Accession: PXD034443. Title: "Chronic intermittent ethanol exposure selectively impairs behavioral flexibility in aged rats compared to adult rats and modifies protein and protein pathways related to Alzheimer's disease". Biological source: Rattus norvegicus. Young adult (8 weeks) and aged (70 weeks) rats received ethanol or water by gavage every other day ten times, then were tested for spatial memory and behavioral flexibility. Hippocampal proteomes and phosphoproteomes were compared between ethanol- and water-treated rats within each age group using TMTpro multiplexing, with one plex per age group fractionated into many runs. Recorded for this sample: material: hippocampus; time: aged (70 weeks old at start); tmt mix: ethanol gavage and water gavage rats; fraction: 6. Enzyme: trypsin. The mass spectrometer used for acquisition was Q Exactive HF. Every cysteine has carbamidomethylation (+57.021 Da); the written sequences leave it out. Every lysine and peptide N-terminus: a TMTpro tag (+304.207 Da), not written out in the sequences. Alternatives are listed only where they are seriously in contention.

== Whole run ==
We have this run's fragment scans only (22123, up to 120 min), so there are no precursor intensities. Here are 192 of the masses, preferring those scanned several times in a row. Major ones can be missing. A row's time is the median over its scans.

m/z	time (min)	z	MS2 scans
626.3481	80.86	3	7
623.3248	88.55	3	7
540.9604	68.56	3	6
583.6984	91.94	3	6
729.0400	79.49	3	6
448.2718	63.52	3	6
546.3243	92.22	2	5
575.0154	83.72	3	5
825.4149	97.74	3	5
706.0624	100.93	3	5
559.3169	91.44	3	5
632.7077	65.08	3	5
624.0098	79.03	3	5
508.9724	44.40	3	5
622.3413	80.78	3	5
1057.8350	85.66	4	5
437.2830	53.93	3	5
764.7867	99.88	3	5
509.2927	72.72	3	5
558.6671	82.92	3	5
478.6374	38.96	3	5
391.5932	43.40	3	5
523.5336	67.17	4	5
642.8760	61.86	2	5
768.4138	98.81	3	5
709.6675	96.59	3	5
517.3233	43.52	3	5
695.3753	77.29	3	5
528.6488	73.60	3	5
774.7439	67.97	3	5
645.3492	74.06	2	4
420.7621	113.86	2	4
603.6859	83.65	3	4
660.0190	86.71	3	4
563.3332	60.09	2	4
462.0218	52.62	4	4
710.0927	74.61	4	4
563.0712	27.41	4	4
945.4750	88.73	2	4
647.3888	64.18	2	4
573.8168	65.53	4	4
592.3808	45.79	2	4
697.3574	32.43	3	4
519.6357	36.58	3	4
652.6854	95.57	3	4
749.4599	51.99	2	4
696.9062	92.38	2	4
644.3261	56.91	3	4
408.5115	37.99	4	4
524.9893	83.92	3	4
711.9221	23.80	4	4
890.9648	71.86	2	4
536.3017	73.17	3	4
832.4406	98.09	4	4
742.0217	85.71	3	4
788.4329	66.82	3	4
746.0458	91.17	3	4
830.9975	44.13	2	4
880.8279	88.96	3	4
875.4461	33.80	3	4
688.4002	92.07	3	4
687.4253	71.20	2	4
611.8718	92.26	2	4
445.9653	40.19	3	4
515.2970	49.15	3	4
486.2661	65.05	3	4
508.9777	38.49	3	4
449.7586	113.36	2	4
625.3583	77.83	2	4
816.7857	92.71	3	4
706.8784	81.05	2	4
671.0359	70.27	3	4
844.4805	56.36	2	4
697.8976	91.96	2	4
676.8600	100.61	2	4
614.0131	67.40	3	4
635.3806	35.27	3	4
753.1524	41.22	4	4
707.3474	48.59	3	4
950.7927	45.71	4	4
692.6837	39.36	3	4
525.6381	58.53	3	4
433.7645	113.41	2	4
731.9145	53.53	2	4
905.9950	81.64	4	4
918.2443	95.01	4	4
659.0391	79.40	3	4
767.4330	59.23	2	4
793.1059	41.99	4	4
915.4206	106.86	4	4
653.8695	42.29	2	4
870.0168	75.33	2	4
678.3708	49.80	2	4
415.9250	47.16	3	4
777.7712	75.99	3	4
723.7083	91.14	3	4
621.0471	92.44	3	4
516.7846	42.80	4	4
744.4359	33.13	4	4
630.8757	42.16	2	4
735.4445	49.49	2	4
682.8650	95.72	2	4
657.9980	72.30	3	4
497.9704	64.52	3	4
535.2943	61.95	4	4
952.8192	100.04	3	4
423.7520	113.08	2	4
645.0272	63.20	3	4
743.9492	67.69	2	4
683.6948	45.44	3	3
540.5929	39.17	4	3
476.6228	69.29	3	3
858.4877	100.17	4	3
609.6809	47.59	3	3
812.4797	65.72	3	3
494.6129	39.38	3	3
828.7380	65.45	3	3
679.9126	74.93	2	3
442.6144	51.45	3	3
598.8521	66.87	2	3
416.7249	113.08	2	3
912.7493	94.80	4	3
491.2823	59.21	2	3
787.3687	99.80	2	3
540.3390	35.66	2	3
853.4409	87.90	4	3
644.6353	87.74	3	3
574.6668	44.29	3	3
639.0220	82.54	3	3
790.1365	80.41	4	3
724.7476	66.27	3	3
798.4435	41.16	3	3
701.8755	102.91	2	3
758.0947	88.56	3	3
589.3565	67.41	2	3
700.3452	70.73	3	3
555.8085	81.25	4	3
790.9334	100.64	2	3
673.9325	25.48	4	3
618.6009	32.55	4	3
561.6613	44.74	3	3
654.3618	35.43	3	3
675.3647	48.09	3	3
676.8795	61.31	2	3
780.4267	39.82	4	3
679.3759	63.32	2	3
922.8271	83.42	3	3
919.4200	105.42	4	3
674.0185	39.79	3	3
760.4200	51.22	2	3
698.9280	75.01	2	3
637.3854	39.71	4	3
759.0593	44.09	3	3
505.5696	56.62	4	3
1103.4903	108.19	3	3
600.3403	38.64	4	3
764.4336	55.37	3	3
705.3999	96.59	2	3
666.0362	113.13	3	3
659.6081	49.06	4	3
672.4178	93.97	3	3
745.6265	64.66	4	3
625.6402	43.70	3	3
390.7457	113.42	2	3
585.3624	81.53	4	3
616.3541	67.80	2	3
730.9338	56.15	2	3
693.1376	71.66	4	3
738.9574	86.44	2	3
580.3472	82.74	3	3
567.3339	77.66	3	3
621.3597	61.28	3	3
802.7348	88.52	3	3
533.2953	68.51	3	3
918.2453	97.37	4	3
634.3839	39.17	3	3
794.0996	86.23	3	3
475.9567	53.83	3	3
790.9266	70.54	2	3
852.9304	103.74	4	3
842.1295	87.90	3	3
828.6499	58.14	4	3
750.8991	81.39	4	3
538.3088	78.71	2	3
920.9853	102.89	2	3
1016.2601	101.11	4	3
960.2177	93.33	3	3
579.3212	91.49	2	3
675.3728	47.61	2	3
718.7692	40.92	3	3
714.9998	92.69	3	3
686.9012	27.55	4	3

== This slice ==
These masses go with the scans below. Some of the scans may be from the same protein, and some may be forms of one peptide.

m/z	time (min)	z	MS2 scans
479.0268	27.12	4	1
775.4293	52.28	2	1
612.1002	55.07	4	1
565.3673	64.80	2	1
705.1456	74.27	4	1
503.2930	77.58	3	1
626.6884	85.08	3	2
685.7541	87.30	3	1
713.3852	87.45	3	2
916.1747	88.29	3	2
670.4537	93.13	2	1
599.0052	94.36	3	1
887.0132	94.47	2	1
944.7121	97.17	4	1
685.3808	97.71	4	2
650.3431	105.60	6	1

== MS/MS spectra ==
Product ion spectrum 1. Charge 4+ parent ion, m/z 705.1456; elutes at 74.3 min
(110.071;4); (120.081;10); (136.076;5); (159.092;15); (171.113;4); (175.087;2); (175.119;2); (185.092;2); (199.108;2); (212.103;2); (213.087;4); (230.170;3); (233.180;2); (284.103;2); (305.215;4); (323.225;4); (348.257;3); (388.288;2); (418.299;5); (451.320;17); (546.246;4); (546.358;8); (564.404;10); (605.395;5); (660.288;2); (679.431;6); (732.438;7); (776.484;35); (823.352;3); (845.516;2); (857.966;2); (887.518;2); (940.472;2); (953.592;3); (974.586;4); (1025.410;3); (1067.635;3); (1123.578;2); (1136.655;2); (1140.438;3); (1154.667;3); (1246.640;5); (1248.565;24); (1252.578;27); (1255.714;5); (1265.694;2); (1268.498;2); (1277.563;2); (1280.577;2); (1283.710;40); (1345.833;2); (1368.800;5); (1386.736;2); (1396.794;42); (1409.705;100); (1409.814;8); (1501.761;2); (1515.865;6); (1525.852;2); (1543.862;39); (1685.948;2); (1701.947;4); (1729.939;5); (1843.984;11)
Call: KTDNSEIFWNPTPDIK [confident, 99%]
Source protein: Oxysterol-binding protein (Osbpl8, A0A0G2JXN8)
Fragment ions: Imm-F at 120.08, Imm-W at 159.09, internal PT-CO at 171.11, internal PD-CO at 185.09, internal PT at 199.11, internal NP at 212.10, internal PD at 213.09, cleaved tag at 305.22, y1 at 451.32, y2 at 564.40, y3 at 679.43, y4 at 776.48, b3 at 953.59, y6 at 974.59, b4 at 1067.64, b5-H2O at 1136.66, b5 at 1154.67, a6 at 1255.71, b6-H2O at 1265.69, b6 at 1283.71, a7 at 1368.80, b7 at 1396.79, a8 at 1515.87, b8-H2O at 1525.85, b8 at 1543.86, a9 at 1701.95, b9 at 1729.94, b10 at 1843.98

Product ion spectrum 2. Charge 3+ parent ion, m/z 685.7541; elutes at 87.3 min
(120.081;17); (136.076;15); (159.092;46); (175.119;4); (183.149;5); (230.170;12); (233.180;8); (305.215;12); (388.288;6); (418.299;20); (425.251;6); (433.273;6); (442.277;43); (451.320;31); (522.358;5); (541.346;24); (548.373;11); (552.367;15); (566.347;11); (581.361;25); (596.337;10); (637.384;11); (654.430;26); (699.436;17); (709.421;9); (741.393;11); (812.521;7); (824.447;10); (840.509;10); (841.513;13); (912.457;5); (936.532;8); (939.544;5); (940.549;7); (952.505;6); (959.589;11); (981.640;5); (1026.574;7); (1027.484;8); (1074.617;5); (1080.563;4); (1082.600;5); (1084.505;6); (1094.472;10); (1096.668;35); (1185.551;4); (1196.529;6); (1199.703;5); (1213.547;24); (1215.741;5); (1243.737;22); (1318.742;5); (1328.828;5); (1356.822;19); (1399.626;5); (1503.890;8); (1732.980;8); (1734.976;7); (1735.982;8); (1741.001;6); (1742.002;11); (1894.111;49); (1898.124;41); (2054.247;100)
Call: KLMDFLFTK [confident, 99%]
Source protein: Sodium-driven chloride bicarbonate exchanger (Slc4a10, Q80ZA5)
Fragment ions: Imm-F at 120.08, cleaved tag at 305.22, y1 at 451.32, y2 at 552.37, y3 at 699.44, y4 at 812.52, y5 at 959.59, b3 at 981.64, y6 at 1074.62, b4 at 1096.67, a5 at 1215.74, b5 at 1243.74, y8 at 1318.74, a6 at 1328.83, b6 at 1356.82, b7 at 1503.89

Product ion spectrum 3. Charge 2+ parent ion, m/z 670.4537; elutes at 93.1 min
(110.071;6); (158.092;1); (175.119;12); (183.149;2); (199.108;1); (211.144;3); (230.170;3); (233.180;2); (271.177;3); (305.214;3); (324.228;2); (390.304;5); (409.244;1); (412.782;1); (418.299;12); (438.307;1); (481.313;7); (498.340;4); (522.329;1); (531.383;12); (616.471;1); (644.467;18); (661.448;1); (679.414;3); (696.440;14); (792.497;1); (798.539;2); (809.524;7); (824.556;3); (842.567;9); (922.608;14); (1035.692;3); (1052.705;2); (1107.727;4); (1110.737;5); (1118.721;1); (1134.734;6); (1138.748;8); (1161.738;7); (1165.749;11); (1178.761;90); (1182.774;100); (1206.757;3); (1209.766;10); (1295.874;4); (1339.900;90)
Call: LLLPTPLLR [confident, 99%]
Source protein: Phospholipid phosphatase related 2 (Plppr2, F1LR33)
Fragment ions: y1-NH3 at 158.09, y1 at 175.12, y2-NH3 at 271.18, cleaved tag at 305.21, internal LLP at 324.23, a1 at 390.30, internal LPTP at 409.24, b1 at 418.30, y4-NH3 at 481.31, y4 at 498.34, internal PTPLL at 522.33, b2 at 531.38, a3 at 616.47, b3 at 644.47, precursor-H2O++ at 661.45, y6-NH3 at 679.41, y6 at 696.44, y7-NH3 at 792.50, y7 at 809.52, b5-H2O at 824.56, b5 at 842.57, y8 at 922.61, b7 at 1052.71, precursor at 1339.90

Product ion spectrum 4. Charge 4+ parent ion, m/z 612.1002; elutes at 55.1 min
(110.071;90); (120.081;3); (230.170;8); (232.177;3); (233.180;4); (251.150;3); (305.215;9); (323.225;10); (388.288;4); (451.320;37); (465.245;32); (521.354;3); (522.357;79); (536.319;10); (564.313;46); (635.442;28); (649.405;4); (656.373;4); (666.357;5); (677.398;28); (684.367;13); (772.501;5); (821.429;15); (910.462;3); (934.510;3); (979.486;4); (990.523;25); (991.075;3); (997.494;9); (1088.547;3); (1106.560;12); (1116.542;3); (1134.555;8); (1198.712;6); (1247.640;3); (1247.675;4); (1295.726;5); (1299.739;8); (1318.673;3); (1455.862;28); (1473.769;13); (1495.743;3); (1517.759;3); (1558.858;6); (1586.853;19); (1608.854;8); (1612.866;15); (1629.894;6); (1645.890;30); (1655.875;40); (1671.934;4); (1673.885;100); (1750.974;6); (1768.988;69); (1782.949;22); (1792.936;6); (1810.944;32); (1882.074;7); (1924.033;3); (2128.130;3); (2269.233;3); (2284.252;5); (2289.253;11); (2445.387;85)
Call: CVIPTDTRPELSHLAK [confident, 99%]
Source protein: von Willebrand factor A domain-containing protein 5A (Vwa5al1, D4A1U8)
Fragment ions: Imm-H at 110.07, internal HL at 251.15, cleaved tag at 305.22, y1 at 451.32, b1 at 465.25, y2 at 522.36, a2 at 536.32, b2 at 564.31, y3 at 635.44, a3 at 649.41, b3 at 677.40, y4 at 772.50, b6 at 990.52, y15++ at 991.08, y8 at 1198.71, b8 at 1247.68, y10 at 1455.86, b10 at 1473.77, a11 at 1558.86, b11 at 1586.85, a12 at 1645.89, b12-H2O at 1655.88, y12 at 1671.93, b12 at 1673.89, y13-H2O at 1750.97, y13 at 1768.99, a13 at 1782.95, b13-H2O at 1792.94, b13 at 1810.94, y14 at 1882.07, b14 at 1924.03, precursor at 2445.39

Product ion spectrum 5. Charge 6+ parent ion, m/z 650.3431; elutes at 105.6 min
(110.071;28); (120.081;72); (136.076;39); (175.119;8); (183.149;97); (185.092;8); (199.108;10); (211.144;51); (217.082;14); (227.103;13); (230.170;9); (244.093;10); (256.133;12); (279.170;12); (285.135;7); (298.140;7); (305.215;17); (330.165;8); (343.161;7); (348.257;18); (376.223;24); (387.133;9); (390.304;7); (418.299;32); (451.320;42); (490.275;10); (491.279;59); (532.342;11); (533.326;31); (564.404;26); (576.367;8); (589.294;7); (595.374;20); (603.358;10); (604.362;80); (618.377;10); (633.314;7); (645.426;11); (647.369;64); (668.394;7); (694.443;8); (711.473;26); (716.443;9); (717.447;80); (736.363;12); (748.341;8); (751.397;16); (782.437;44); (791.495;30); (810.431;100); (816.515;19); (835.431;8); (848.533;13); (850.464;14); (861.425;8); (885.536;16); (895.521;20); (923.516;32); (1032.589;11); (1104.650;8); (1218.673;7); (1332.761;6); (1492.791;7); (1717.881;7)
Call: ADIIVSELLGSFADNELSPECLDGAQHFLK [probable, 90%]
Source protein: Protein arginine N-methyltransferase 5 (Prmt5, A6KGU5)
Fragment ions: Imm-H at 110.07, Imm-F at 120.08, internal DGA at 244.09, cleaved tag at 305.22, internal SEL at 330.17, a1 at 348.26, internal PEC at 387.13, y1 at 451.32, b2 at 491.28, y2 at 564.40, a3 at 576.37, b3 at 604.36, y3-NH3 at 694.44, y3 at 711.47, b4 at 717.45, b5 at 816.52, y4 at 848.53, y20+++ at 861.43, b6-H2O at 885.54, b7 at 1032.59, y7 at 1104.65, y9 at 1332.76, y10 at 1492.79

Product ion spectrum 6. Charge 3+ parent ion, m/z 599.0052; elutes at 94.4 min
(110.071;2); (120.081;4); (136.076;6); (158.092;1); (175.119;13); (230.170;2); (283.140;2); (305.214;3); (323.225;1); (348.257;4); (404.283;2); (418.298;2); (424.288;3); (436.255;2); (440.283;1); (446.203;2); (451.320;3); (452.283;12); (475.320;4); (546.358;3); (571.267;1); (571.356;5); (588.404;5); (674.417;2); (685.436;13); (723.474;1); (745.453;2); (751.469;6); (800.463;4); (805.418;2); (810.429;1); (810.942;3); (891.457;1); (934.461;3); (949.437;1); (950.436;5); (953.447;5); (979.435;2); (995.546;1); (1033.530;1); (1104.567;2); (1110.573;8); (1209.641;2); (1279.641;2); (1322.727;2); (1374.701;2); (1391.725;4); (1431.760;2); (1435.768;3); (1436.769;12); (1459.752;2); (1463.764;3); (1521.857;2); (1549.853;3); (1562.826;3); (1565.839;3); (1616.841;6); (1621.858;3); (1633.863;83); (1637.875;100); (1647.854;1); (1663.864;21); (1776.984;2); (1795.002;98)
Call: VAAQAVEDVLNIAR and a sodium ion in place of a proton (+21.982 Da), position not fixed by the fragments [probable, 90%]
Source protein: NAD kinase 2, mitochondrial (Nadk2, Q1HCL7)
Fragment ions: y1-NH3 at 158.09, y1 at 175.12, cleaved tag at 305.21, b1 at 404.28, b2 at 475.32, b3 at 546.36, b4 at 674.42, y6 at 685.44, b5 at 745.45, y7 at 800.46, y8-NH3 at 934.46, b7 at 995.55, y9-NH3 at 1033.53, y10-NH3 at 1104.57, b8 at 1110.57, b9 at 1209.64, b10 at 1322.73, y13-NH3 at 1374.70, y13 at 1391.73, b11 at 1436.77, a12 at 1521.86, b12 at 1549.85, precursor at 1795.00

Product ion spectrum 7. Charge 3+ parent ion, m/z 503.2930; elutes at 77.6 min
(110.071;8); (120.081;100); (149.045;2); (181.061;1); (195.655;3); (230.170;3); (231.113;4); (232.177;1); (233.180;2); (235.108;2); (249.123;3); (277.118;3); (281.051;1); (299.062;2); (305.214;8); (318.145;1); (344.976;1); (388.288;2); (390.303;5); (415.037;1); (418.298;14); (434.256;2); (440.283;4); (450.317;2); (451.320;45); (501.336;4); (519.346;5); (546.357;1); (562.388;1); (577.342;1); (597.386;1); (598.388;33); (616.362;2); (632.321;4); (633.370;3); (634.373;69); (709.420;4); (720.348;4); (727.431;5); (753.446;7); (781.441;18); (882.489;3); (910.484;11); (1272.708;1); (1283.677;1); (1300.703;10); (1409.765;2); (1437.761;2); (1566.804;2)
Call: ITDFEFK [confident, 99%]
Source protein: MOB kinase activator 2 (Mob2, A0A8I6ABE4)
Fragment ions: Imm-F at 120.08, internal FE-CO at 249.12, internal FE at 277.12, cleaved tag at 305.21, a1 at 390.30, b1 at 418.30, y1 at 451.32, b2-H2O at 501.34, b2 at 519.35, y2 at 598.39, b3-H2O at 616.36, b3 at 634.37, y3-H2O at 709.42, y3 at 727.43, a4 at 753.45, b4 at 781.44, a5 at 882.49, b5 at 910.48

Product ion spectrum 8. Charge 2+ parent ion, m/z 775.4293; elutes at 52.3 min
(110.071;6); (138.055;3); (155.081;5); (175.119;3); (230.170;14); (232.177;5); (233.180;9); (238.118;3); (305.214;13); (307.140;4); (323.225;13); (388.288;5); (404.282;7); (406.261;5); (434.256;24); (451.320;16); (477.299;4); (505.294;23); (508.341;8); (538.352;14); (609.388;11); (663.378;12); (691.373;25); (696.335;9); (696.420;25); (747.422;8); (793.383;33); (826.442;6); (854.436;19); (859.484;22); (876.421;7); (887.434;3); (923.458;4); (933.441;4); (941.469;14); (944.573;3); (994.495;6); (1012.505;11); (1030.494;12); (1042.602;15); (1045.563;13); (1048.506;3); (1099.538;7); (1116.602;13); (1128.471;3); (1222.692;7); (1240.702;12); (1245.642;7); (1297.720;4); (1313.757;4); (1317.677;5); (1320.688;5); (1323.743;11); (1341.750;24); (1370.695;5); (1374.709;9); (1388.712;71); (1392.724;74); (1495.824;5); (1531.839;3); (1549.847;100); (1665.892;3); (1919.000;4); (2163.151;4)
Call: EAWYSASK [confident, 99%]
Source protein: WD repeat and FYVE domain-containing protein 3 (Wdfy3, A0A8I6A7K7)
Fragment ions: cleaved tag at 305.21, a1 at 406.26, b1 at 434.26, y1 at 451.32, a2 at 477.30, b2 at 505.29, y2 at 538.35, y3 at 609.39, a3 at 663.38, b3 at 691.37, y4 at 696.42, a4 at 826.44, b4 at 854.44, y5 at 859.48, b5-H2O at 923.46, b5 at 941.47, b6-H2O at 994.50, b6 at 1012.51, y6 at 1045.56, b7 at 1099.54, y7 at 1116.60, precursor at 1549.85

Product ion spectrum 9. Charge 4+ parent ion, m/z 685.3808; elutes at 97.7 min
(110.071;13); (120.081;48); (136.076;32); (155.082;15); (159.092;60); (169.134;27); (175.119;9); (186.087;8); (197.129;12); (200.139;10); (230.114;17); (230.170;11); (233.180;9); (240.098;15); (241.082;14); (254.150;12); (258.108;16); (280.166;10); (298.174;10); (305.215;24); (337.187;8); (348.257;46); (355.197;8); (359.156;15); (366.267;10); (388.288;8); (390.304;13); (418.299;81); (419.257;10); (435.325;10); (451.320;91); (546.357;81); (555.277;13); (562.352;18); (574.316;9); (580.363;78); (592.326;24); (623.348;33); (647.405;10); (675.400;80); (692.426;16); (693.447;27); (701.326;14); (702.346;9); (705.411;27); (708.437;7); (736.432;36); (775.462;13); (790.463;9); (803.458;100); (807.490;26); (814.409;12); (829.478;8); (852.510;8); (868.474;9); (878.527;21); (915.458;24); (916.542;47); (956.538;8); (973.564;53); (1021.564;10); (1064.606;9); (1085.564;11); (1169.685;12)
Call: LQEQLGPVTQEFWANLEK [confident, 99%]
Source protein: Apolipoprotein A-I (Apoa1, P04639)
Fragment ions: Imm-F at 120.08, internal GP at 155.08, Imm-W at 159.09, internal PV-CO at 169.13, internal AN at 186.09, internal PV at 197.13, internal TQ at 230.11, internal QE-H2O at 240.10, internal GPV at 254.15, internal QE at 258.11, internal PVT-H2O at 280.17, internal PVT at 298.17, cleaved tag at 305.22, internal GPVT at 355.20, internal TQE at 359.16, a1 at 390.30, b1 at 418.30, y1 at 451.32, b2 at 546.36, internal PVTQE at 555.28, y2-H2O at 562.35, y2 at 580.36, a3 at 647.41, b3 at 675.40, y3 at 693.45, internal PVTQEF at 702.35, a4 at 775.46, y4-NH3 at 790.46, b4 at 803.46, y4 at 807.49, y5 at 878.53, b5 at 916.54, b6-NH3 at 956.54, b6 at 973.56, y6 at 1064.61, b8 at 1169.69
Looks chimeric with: EASIYTGITLSEYFR, charge 3, m/z 685.36; its peaks: y1 at 175.12, b3 at 592.33, y5 at 701.33, b4 at 705.41, y6 at 814.41, b5 at 868.47, y7 at 915.46, y9 at 1085.56

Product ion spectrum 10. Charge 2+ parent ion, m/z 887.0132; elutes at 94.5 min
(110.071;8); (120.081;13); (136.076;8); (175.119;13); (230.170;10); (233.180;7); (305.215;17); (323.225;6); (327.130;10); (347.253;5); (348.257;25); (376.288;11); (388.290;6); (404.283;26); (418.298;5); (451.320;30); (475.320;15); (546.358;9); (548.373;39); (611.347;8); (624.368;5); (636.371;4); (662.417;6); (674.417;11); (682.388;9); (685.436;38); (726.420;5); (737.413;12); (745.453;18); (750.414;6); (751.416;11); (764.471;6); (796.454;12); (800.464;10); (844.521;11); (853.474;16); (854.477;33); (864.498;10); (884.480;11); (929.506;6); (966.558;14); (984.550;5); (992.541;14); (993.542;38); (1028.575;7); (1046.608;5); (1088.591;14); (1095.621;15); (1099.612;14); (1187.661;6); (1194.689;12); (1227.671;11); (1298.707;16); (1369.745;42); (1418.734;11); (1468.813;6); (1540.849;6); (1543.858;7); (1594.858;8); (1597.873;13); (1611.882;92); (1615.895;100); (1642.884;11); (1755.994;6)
Compared with scan 6, the neutral mass is about 21.98 Da lighter. Shared peaks include that scan's b1, b2, b3, b4, b5, y1, y6 and y7. Shifted by that mass: that scan's b8 to 1088.59, b9 to 1187.66, y13 to 1369.75.
Call: VAAQAVEDVLNIAR [confident, 99%]
Source protein: NAD kinase 2, mitochondrial (Nadk2, Q1HCL7)
Fragment ions: y1 at 175.12, cleaved tag at 305.22, a1 at 376.29, b1 at 404.28, b2 at 475.32, b3 at 546.36, b4 at 674.42, y6 at 685.44, b5 at 745.45, y7 at 800.46, b6 at 844.52, y8 at 929.51, y9 at 1028.58, b8 at 1088.59, y10 at 1099.61, b9 at 1187.66, y11 at 1227.67, y12 at 1298.71, y13 at 1369.75

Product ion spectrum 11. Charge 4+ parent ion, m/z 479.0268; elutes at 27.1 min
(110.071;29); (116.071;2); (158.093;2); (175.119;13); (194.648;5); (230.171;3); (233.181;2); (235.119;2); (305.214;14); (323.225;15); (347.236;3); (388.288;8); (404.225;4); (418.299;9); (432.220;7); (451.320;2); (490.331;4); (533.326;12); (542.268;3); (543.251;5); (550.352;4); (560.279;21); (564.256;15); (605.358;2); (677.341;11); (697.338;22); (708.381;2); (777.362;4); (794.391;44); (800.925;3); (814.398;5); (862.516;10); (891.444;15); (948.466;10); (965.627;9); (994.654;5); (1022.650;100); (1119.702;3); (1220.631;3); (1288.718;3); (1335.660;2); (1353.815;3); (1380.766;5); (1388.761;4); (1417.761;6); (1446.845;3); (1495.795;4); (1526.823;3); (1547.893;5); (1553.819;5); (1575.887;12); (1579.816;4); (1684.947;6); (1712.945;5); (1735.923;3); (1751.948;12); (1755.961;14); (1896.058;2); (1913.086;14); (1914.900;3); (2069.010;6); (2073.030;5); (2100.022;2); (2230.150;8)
Call: LDKGPPHQQER [confident, 99%]
Source protein: Sodium-driven chloride bicarbonate exchanger (Slc4a10, Q80ZA5)
Fragment ions: Imm-H at 110.07, y1-NH3 at 158.09, y1 at 175.12, internal PH at 235.12, cleaved tag at 305.21, b1 at 418.30, y3 at 432.22, internal KG at 490.33, b2 at 533.33, y4-H2O at 542.27, y4-NH3 at 543.25, y4 at 560.28, internal DKG at 605.36, y5 at 697.34, y6-NH3 at 777.36, y6 at 794.39, y7 at 891.44, y8 at 948.47, b3 at 965.63, a4 at 994.65, b4 at 1022.65, b5 at 1119.70, b7 at 1353.82, y9 at 1380.77, y10 at 1495.80, precursor at 1913.09

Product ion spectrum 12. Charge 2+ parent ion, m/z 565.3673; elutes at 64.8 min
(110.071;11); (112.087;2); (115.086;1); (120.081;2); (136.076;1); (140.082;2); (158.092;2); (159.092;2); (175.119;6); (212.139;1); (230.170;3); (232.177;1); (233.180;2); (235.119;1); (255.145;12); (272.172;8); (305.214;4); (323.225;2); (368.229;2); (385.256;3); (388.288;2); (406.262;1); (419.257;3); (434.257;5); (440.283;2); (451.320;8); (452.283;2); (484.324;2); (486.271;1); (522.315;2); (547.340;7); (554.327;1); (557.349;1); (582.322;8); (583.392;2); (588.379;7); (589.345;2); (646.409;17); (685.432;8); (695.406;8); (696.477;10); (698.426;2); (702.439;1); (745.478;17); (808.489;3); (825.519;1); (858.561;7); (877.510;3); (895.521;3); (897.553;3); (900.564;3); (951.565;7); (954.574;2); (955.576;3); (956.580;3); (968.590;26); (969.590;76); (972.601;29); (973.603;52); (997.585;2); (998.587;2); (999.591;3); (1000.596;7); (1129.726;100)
Call: ELVVLPR [confident, 99%]
Source protein: MOB kinase activator 2 (Mob2, A0A8I6ABE4)
Fragment ions: Imm-R-NH3 at 112.09, y1-NH3 at 158.09, y1 at 175.12, y2-NH3 at 255.15, y2 at 272.17, cleaved tag at 305.21, y3-NH3 at 368.23, y3 at 385.26, a1 at 406.26, b1 at 434.26, y4 at 484.32, b2 at 547.34, y5 at 583.39, b3 at 646.41, y6 at 696.48, b4 at 745.48, b5 at 858.56, precursor at 1129.73

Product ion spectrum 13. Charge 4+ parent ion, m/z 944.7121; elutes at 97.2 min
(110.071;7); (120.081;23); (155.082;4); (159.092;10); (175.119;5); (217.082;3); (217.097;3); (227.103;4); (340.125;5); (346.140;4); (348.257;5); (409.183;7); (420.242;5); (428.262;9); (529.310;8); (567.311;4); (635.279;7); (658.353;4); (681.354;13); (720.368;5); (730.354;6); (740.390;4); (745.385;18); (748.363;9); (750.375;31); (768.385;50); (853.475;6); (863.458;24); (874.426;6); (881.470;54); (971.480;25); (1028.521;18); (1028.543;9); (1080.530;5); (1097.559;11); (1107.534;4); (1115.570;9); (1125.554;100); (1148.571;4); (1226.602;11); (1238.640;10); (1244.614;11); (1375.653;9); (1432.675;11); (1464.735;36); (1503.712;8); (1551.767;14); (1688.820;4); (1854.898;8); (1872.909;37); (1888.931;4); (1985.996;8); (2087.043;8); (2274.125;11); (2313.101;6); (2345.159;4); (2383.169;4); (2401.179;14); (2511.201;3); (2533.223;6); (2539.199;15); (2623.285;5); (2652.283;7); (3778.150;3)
Call: DFNSIFSEMGAWTLPSHSPELPGPESETPGVR [confident, 99%]
Source protein: HCLS1-associated protein X-1 (Hax1, Q7TSE9)
Fragment ions: Imm-H at 110.07, Imm-F at 120.08, internal PG at 155.08, Imm-W at 159.09, y1 at 175.12, internal SE at 217.08, internal PE at 227.10, internal PSHS at 409.18, b1 at 420.24, y4 at 428.26, y5 at 529.31, b2 at 567.31, internal PSHSPE at 635.28, y6 at 658.35, b3 at 681.35, a4 at 740.39, y7 at 745.39, b4-H2O at 750.38, b4 at 768.39, a5 at 853.48, b5-H2O at 863.46, y8 at 874.43, b5 at 881.47, y9 at 971.48, b6 at 1028.54, b7-H2O at 1097.56, y11-H2O at 1107.53, b7 at 1115.57, y11 at 1125.55, b8-H2O at 1226.60, y12 at 1238.64, b8 at 1244.61, b9 at 1375.65, b10 at 1432.68, y14 at 1464.74, b11 at 1503.71, y15 at 1551.77, y16 at 1688.82, y18-H2O at 1854.90, y18 at 1872.91, y19 at 1986.00, y20 at 2087.04, y23-H2O at 2383.17, y23 at 2401.18

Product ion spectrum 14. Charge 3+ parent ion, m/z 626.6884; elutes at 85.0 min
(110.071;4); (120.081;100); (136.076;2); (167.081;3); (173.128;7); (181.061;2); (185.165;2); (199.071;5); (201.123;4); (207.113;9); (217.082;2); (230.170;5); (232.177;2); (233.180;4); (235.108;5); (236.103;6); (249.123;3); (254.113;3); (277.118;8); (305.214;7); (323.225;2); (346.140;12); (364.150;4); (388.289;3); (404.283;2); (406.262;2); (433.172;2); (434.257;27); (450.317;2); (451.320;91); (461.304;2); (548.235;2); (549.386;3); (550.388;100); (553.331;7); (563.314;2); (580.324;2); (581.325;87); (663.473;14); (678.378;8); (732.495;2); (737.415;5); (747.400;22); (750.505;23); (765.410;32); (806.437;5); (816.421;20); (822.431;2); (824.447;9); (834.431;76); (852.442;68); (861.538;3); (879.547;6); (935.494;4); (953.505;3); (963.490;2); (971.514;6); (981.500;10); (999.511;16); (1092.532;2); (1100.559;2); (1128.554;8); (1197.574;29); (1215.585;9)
Call: EFPSSFESLVK [confident, 99%]
Source protein: MOB kinase activator 2 (Mob2, A0A8I6ABE4)
Fragment ions: Imm-F at 120.08, internal SL-CO at 173.13, internal ES-H2O at 199.07, internal SL at 201.12, internal SF-CO at 207.11, internal ES at 217.08, internal SF at 235.11, internal FE-CO at 249.12, internal FE at 277.12, cleaved tag at 305.21, internal SFE-H2O at 346.14, internal SFE at 364.15, a1 at 406.26, b1 at 434.26, y1 at 451.32, internal PSSFE at 548.24, y2 at 550.39, a2 at 553.33, b2-H2O at 563.31, b2 at 581.33, y3 at 663.47, b3 at 678.38, y4-H2O at 732.50, a4 at 737.42, b4-H2O at 747.40, y4 at 750.51, b4 at 765.41, a5 at 824.45, b5-H2O at 834.43, b5 at 852.44, y5-H2O at 861.54, y5 at 879.55, a6 at 971.51, b6-H2O at 981.50, b6 at 999.51, a7 at 1100.56, b7 at 1128.55, b8-H2O at 1197.57, b8 at 1215.59

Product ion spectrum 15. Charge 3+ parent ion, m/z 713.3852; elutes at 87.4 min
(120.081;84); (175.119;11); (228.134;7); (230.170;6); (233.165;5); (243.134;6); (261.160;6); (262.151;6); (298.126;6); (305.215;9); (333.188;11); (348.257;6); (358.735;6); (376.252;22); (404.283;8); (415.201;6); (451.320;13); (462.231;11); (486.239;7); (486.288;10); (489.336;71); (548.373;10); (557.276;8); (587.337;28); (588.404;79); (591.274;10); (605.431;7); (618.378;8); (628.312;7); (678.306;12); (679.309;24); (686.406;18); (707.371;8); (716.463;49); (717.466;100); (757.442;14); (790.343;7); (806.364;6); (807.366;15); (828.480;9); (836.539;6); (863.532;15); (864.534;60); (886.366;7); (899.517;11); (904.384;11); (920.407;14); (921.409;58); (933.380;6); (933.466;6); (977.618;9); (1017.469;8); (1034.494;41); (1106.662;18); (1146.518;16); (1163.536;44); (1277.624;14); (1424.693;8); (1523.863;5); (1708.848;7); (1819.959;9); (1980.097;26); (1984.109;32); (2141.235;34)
Call: AIVQFLEINQSEEASR [confident, 99%]
Source protein: WD repeat and FYVE domain-containing protein 3 (Wdfy3, A0A8I6A7K7)
Fragment ions: Imm-F at 120.08, y1 at 175.12, y2 at 262.15, cleaved tag at 305.22, y3 at 333.19, a1 at 348.26, b1 at 376.25, y4 at 462.23, b2 at 489.34, b3 at 588.40, y5 at 591.27, y6 at 678.31, b4 at 716.46, y7 at 806.36, b5 at 863.53, y8 at 920.41

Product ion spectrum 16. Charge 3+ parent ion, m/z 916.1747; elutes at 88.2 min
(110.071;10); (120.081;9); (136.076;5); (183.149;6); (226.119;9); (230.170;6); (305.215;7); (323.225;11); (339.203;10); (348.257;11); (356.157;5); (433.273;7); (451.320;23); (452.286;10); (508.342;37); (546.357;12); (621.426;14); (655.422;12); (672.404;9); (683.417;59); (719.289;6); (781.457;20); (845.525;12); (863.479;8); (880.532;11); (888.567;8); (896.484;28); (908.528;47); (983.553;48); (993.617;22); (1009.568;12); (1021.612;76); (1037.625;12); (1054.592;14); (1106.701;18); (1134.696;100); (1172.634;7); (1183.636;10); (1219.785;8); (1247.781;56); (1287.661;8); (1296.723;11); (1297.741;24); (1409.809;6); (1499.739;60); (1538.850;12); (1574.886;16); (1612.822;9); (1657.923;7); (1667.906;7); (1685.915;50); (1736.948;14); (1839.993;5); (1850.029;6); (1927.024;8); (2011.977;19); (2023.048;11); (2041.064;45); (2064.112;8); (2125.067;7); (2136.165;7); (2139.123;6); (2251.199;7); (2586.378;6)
Call: QLHPQLLLPDDYLDCLGK [confident, 99%]
Source protein: Glypican-1 (Gpc1, P35053)
Fragment ions: Imm-H at 110.07, Imm-Y at 136.08, internal PQ at 226.12, cleaved tag at 305.22, internal PQL at 339.20, b1 at 433.27, y1 at 451.32, internal PQLL at 452.29, y2 at 508.34, b2 at 546.36, y3 at 621.43, a3 at 655.42, b3 at 683.42, internal PDDYLD at 719.29, y4 at 781.46, a5 at 880.53, y5 at 896.48, b5 at 908.53, a6 at 993.62, y6 at 1009.57, b6 at 1021.61, a7 at 1106.70, b7 at 1134.70, y7 at 1172.63, a8 at 1219.79, b8 at 1247.78, y8 at 1287.66, y10 at 1499.74, b11 at 1574.89, y11 at 1612.82, y15 at 2064.11
Looks chimeric with: NEGKPYPGSFPGSNPILLEAPVDSSPLIR, charge 4, m/z 915.75; its peaks: y6 at 672.40, y9 at 983.55, b4 at 1037.63, y10 at 1054.59, y11 at 1183.64, y12 at 1296.72, b6 at 1297.74, y13 at 1409.81, b9 at 1538.85, b10 at 1685.92, b12 at 1839.99, b13 at 1927.02, b14 at 2041.06, b16 at 2251.20

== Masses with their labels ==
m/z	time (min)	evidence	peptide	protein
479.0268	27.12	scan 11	LDKGPPHQQER	Slc4a10
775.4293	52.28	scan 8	EAWYSASK	Wdfy3
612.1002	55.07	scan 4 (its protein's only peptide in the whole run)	CVIPTDTRPELSHLAK	Vwa5al1 (rests on one peptide)
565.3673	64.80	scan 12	ELVVLPR	Mob2
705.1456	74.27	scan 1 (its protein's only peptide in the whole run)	KTDNSEIFWNPTPDIK	Osbpl8 (rests on one peptide)
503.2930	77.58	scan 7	ITDFEFK	Mob2
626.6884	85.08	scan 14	EFPSSFESLVK	Mob2
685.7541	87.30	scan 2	KLMDFLFTK	Slc4a10
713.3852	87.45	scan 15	AIVQFLEINQSEEASR	Wdfy3
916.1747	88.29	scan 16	QLHPQLLLPDDYLDCLGK	Gpc1
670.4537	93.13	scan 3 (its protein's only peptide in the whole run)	LLLPTPLLR	Plppr2 (rests on one peptide)
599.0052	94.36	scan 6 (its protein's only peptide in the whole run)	VAAQAVEDVLNIAR, carrying a sodium ion in place of a proton (+21.982 Da) at an undetermined site	Nadk2 (rests on one peptide)
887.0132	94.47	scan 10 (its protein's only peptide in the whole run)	VAAQAVEDVLNIAR	Nadk2 (rests on one peptide)
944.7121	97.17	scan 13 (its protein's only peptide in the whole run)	DFNSIFSEMGAWTLPSHSPELPGPESETPGVR	Hax1 (rests on one peptide)
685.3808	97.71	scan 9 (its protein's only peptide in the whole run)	LQEQLGPVTQEFWANLEK	Apoa1 (rests on one peptide)
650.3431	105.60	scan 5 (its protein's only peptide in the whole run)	ADIIVSELLGSFADNELSPECLDGAQHFLK	Prmt5 (rests on one peptide)

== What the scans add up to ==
- Scans 2 and 11: 2 peptides of Sodium-driven chloride bicarbonate exchanger (Slc4a10, Q80ZA5). These scans cover residues 304-314 and 1020-1028 of its 1117 residues.
- Scans 7, 12 and 14: 3 peptides of MOB kinase activator 2 (Mob2, A0A8I6ABE4). These scans cover residues 35-48 and 135-145 of its 235 residues.
- Scans 8 and 15: 2 peptides of WD repeat and FYVE domain-containing protein 3 (Wdfy3, A0A8I6A7K7). These scans cover residues 107-122 and 2831-2838 of its 3525 residues.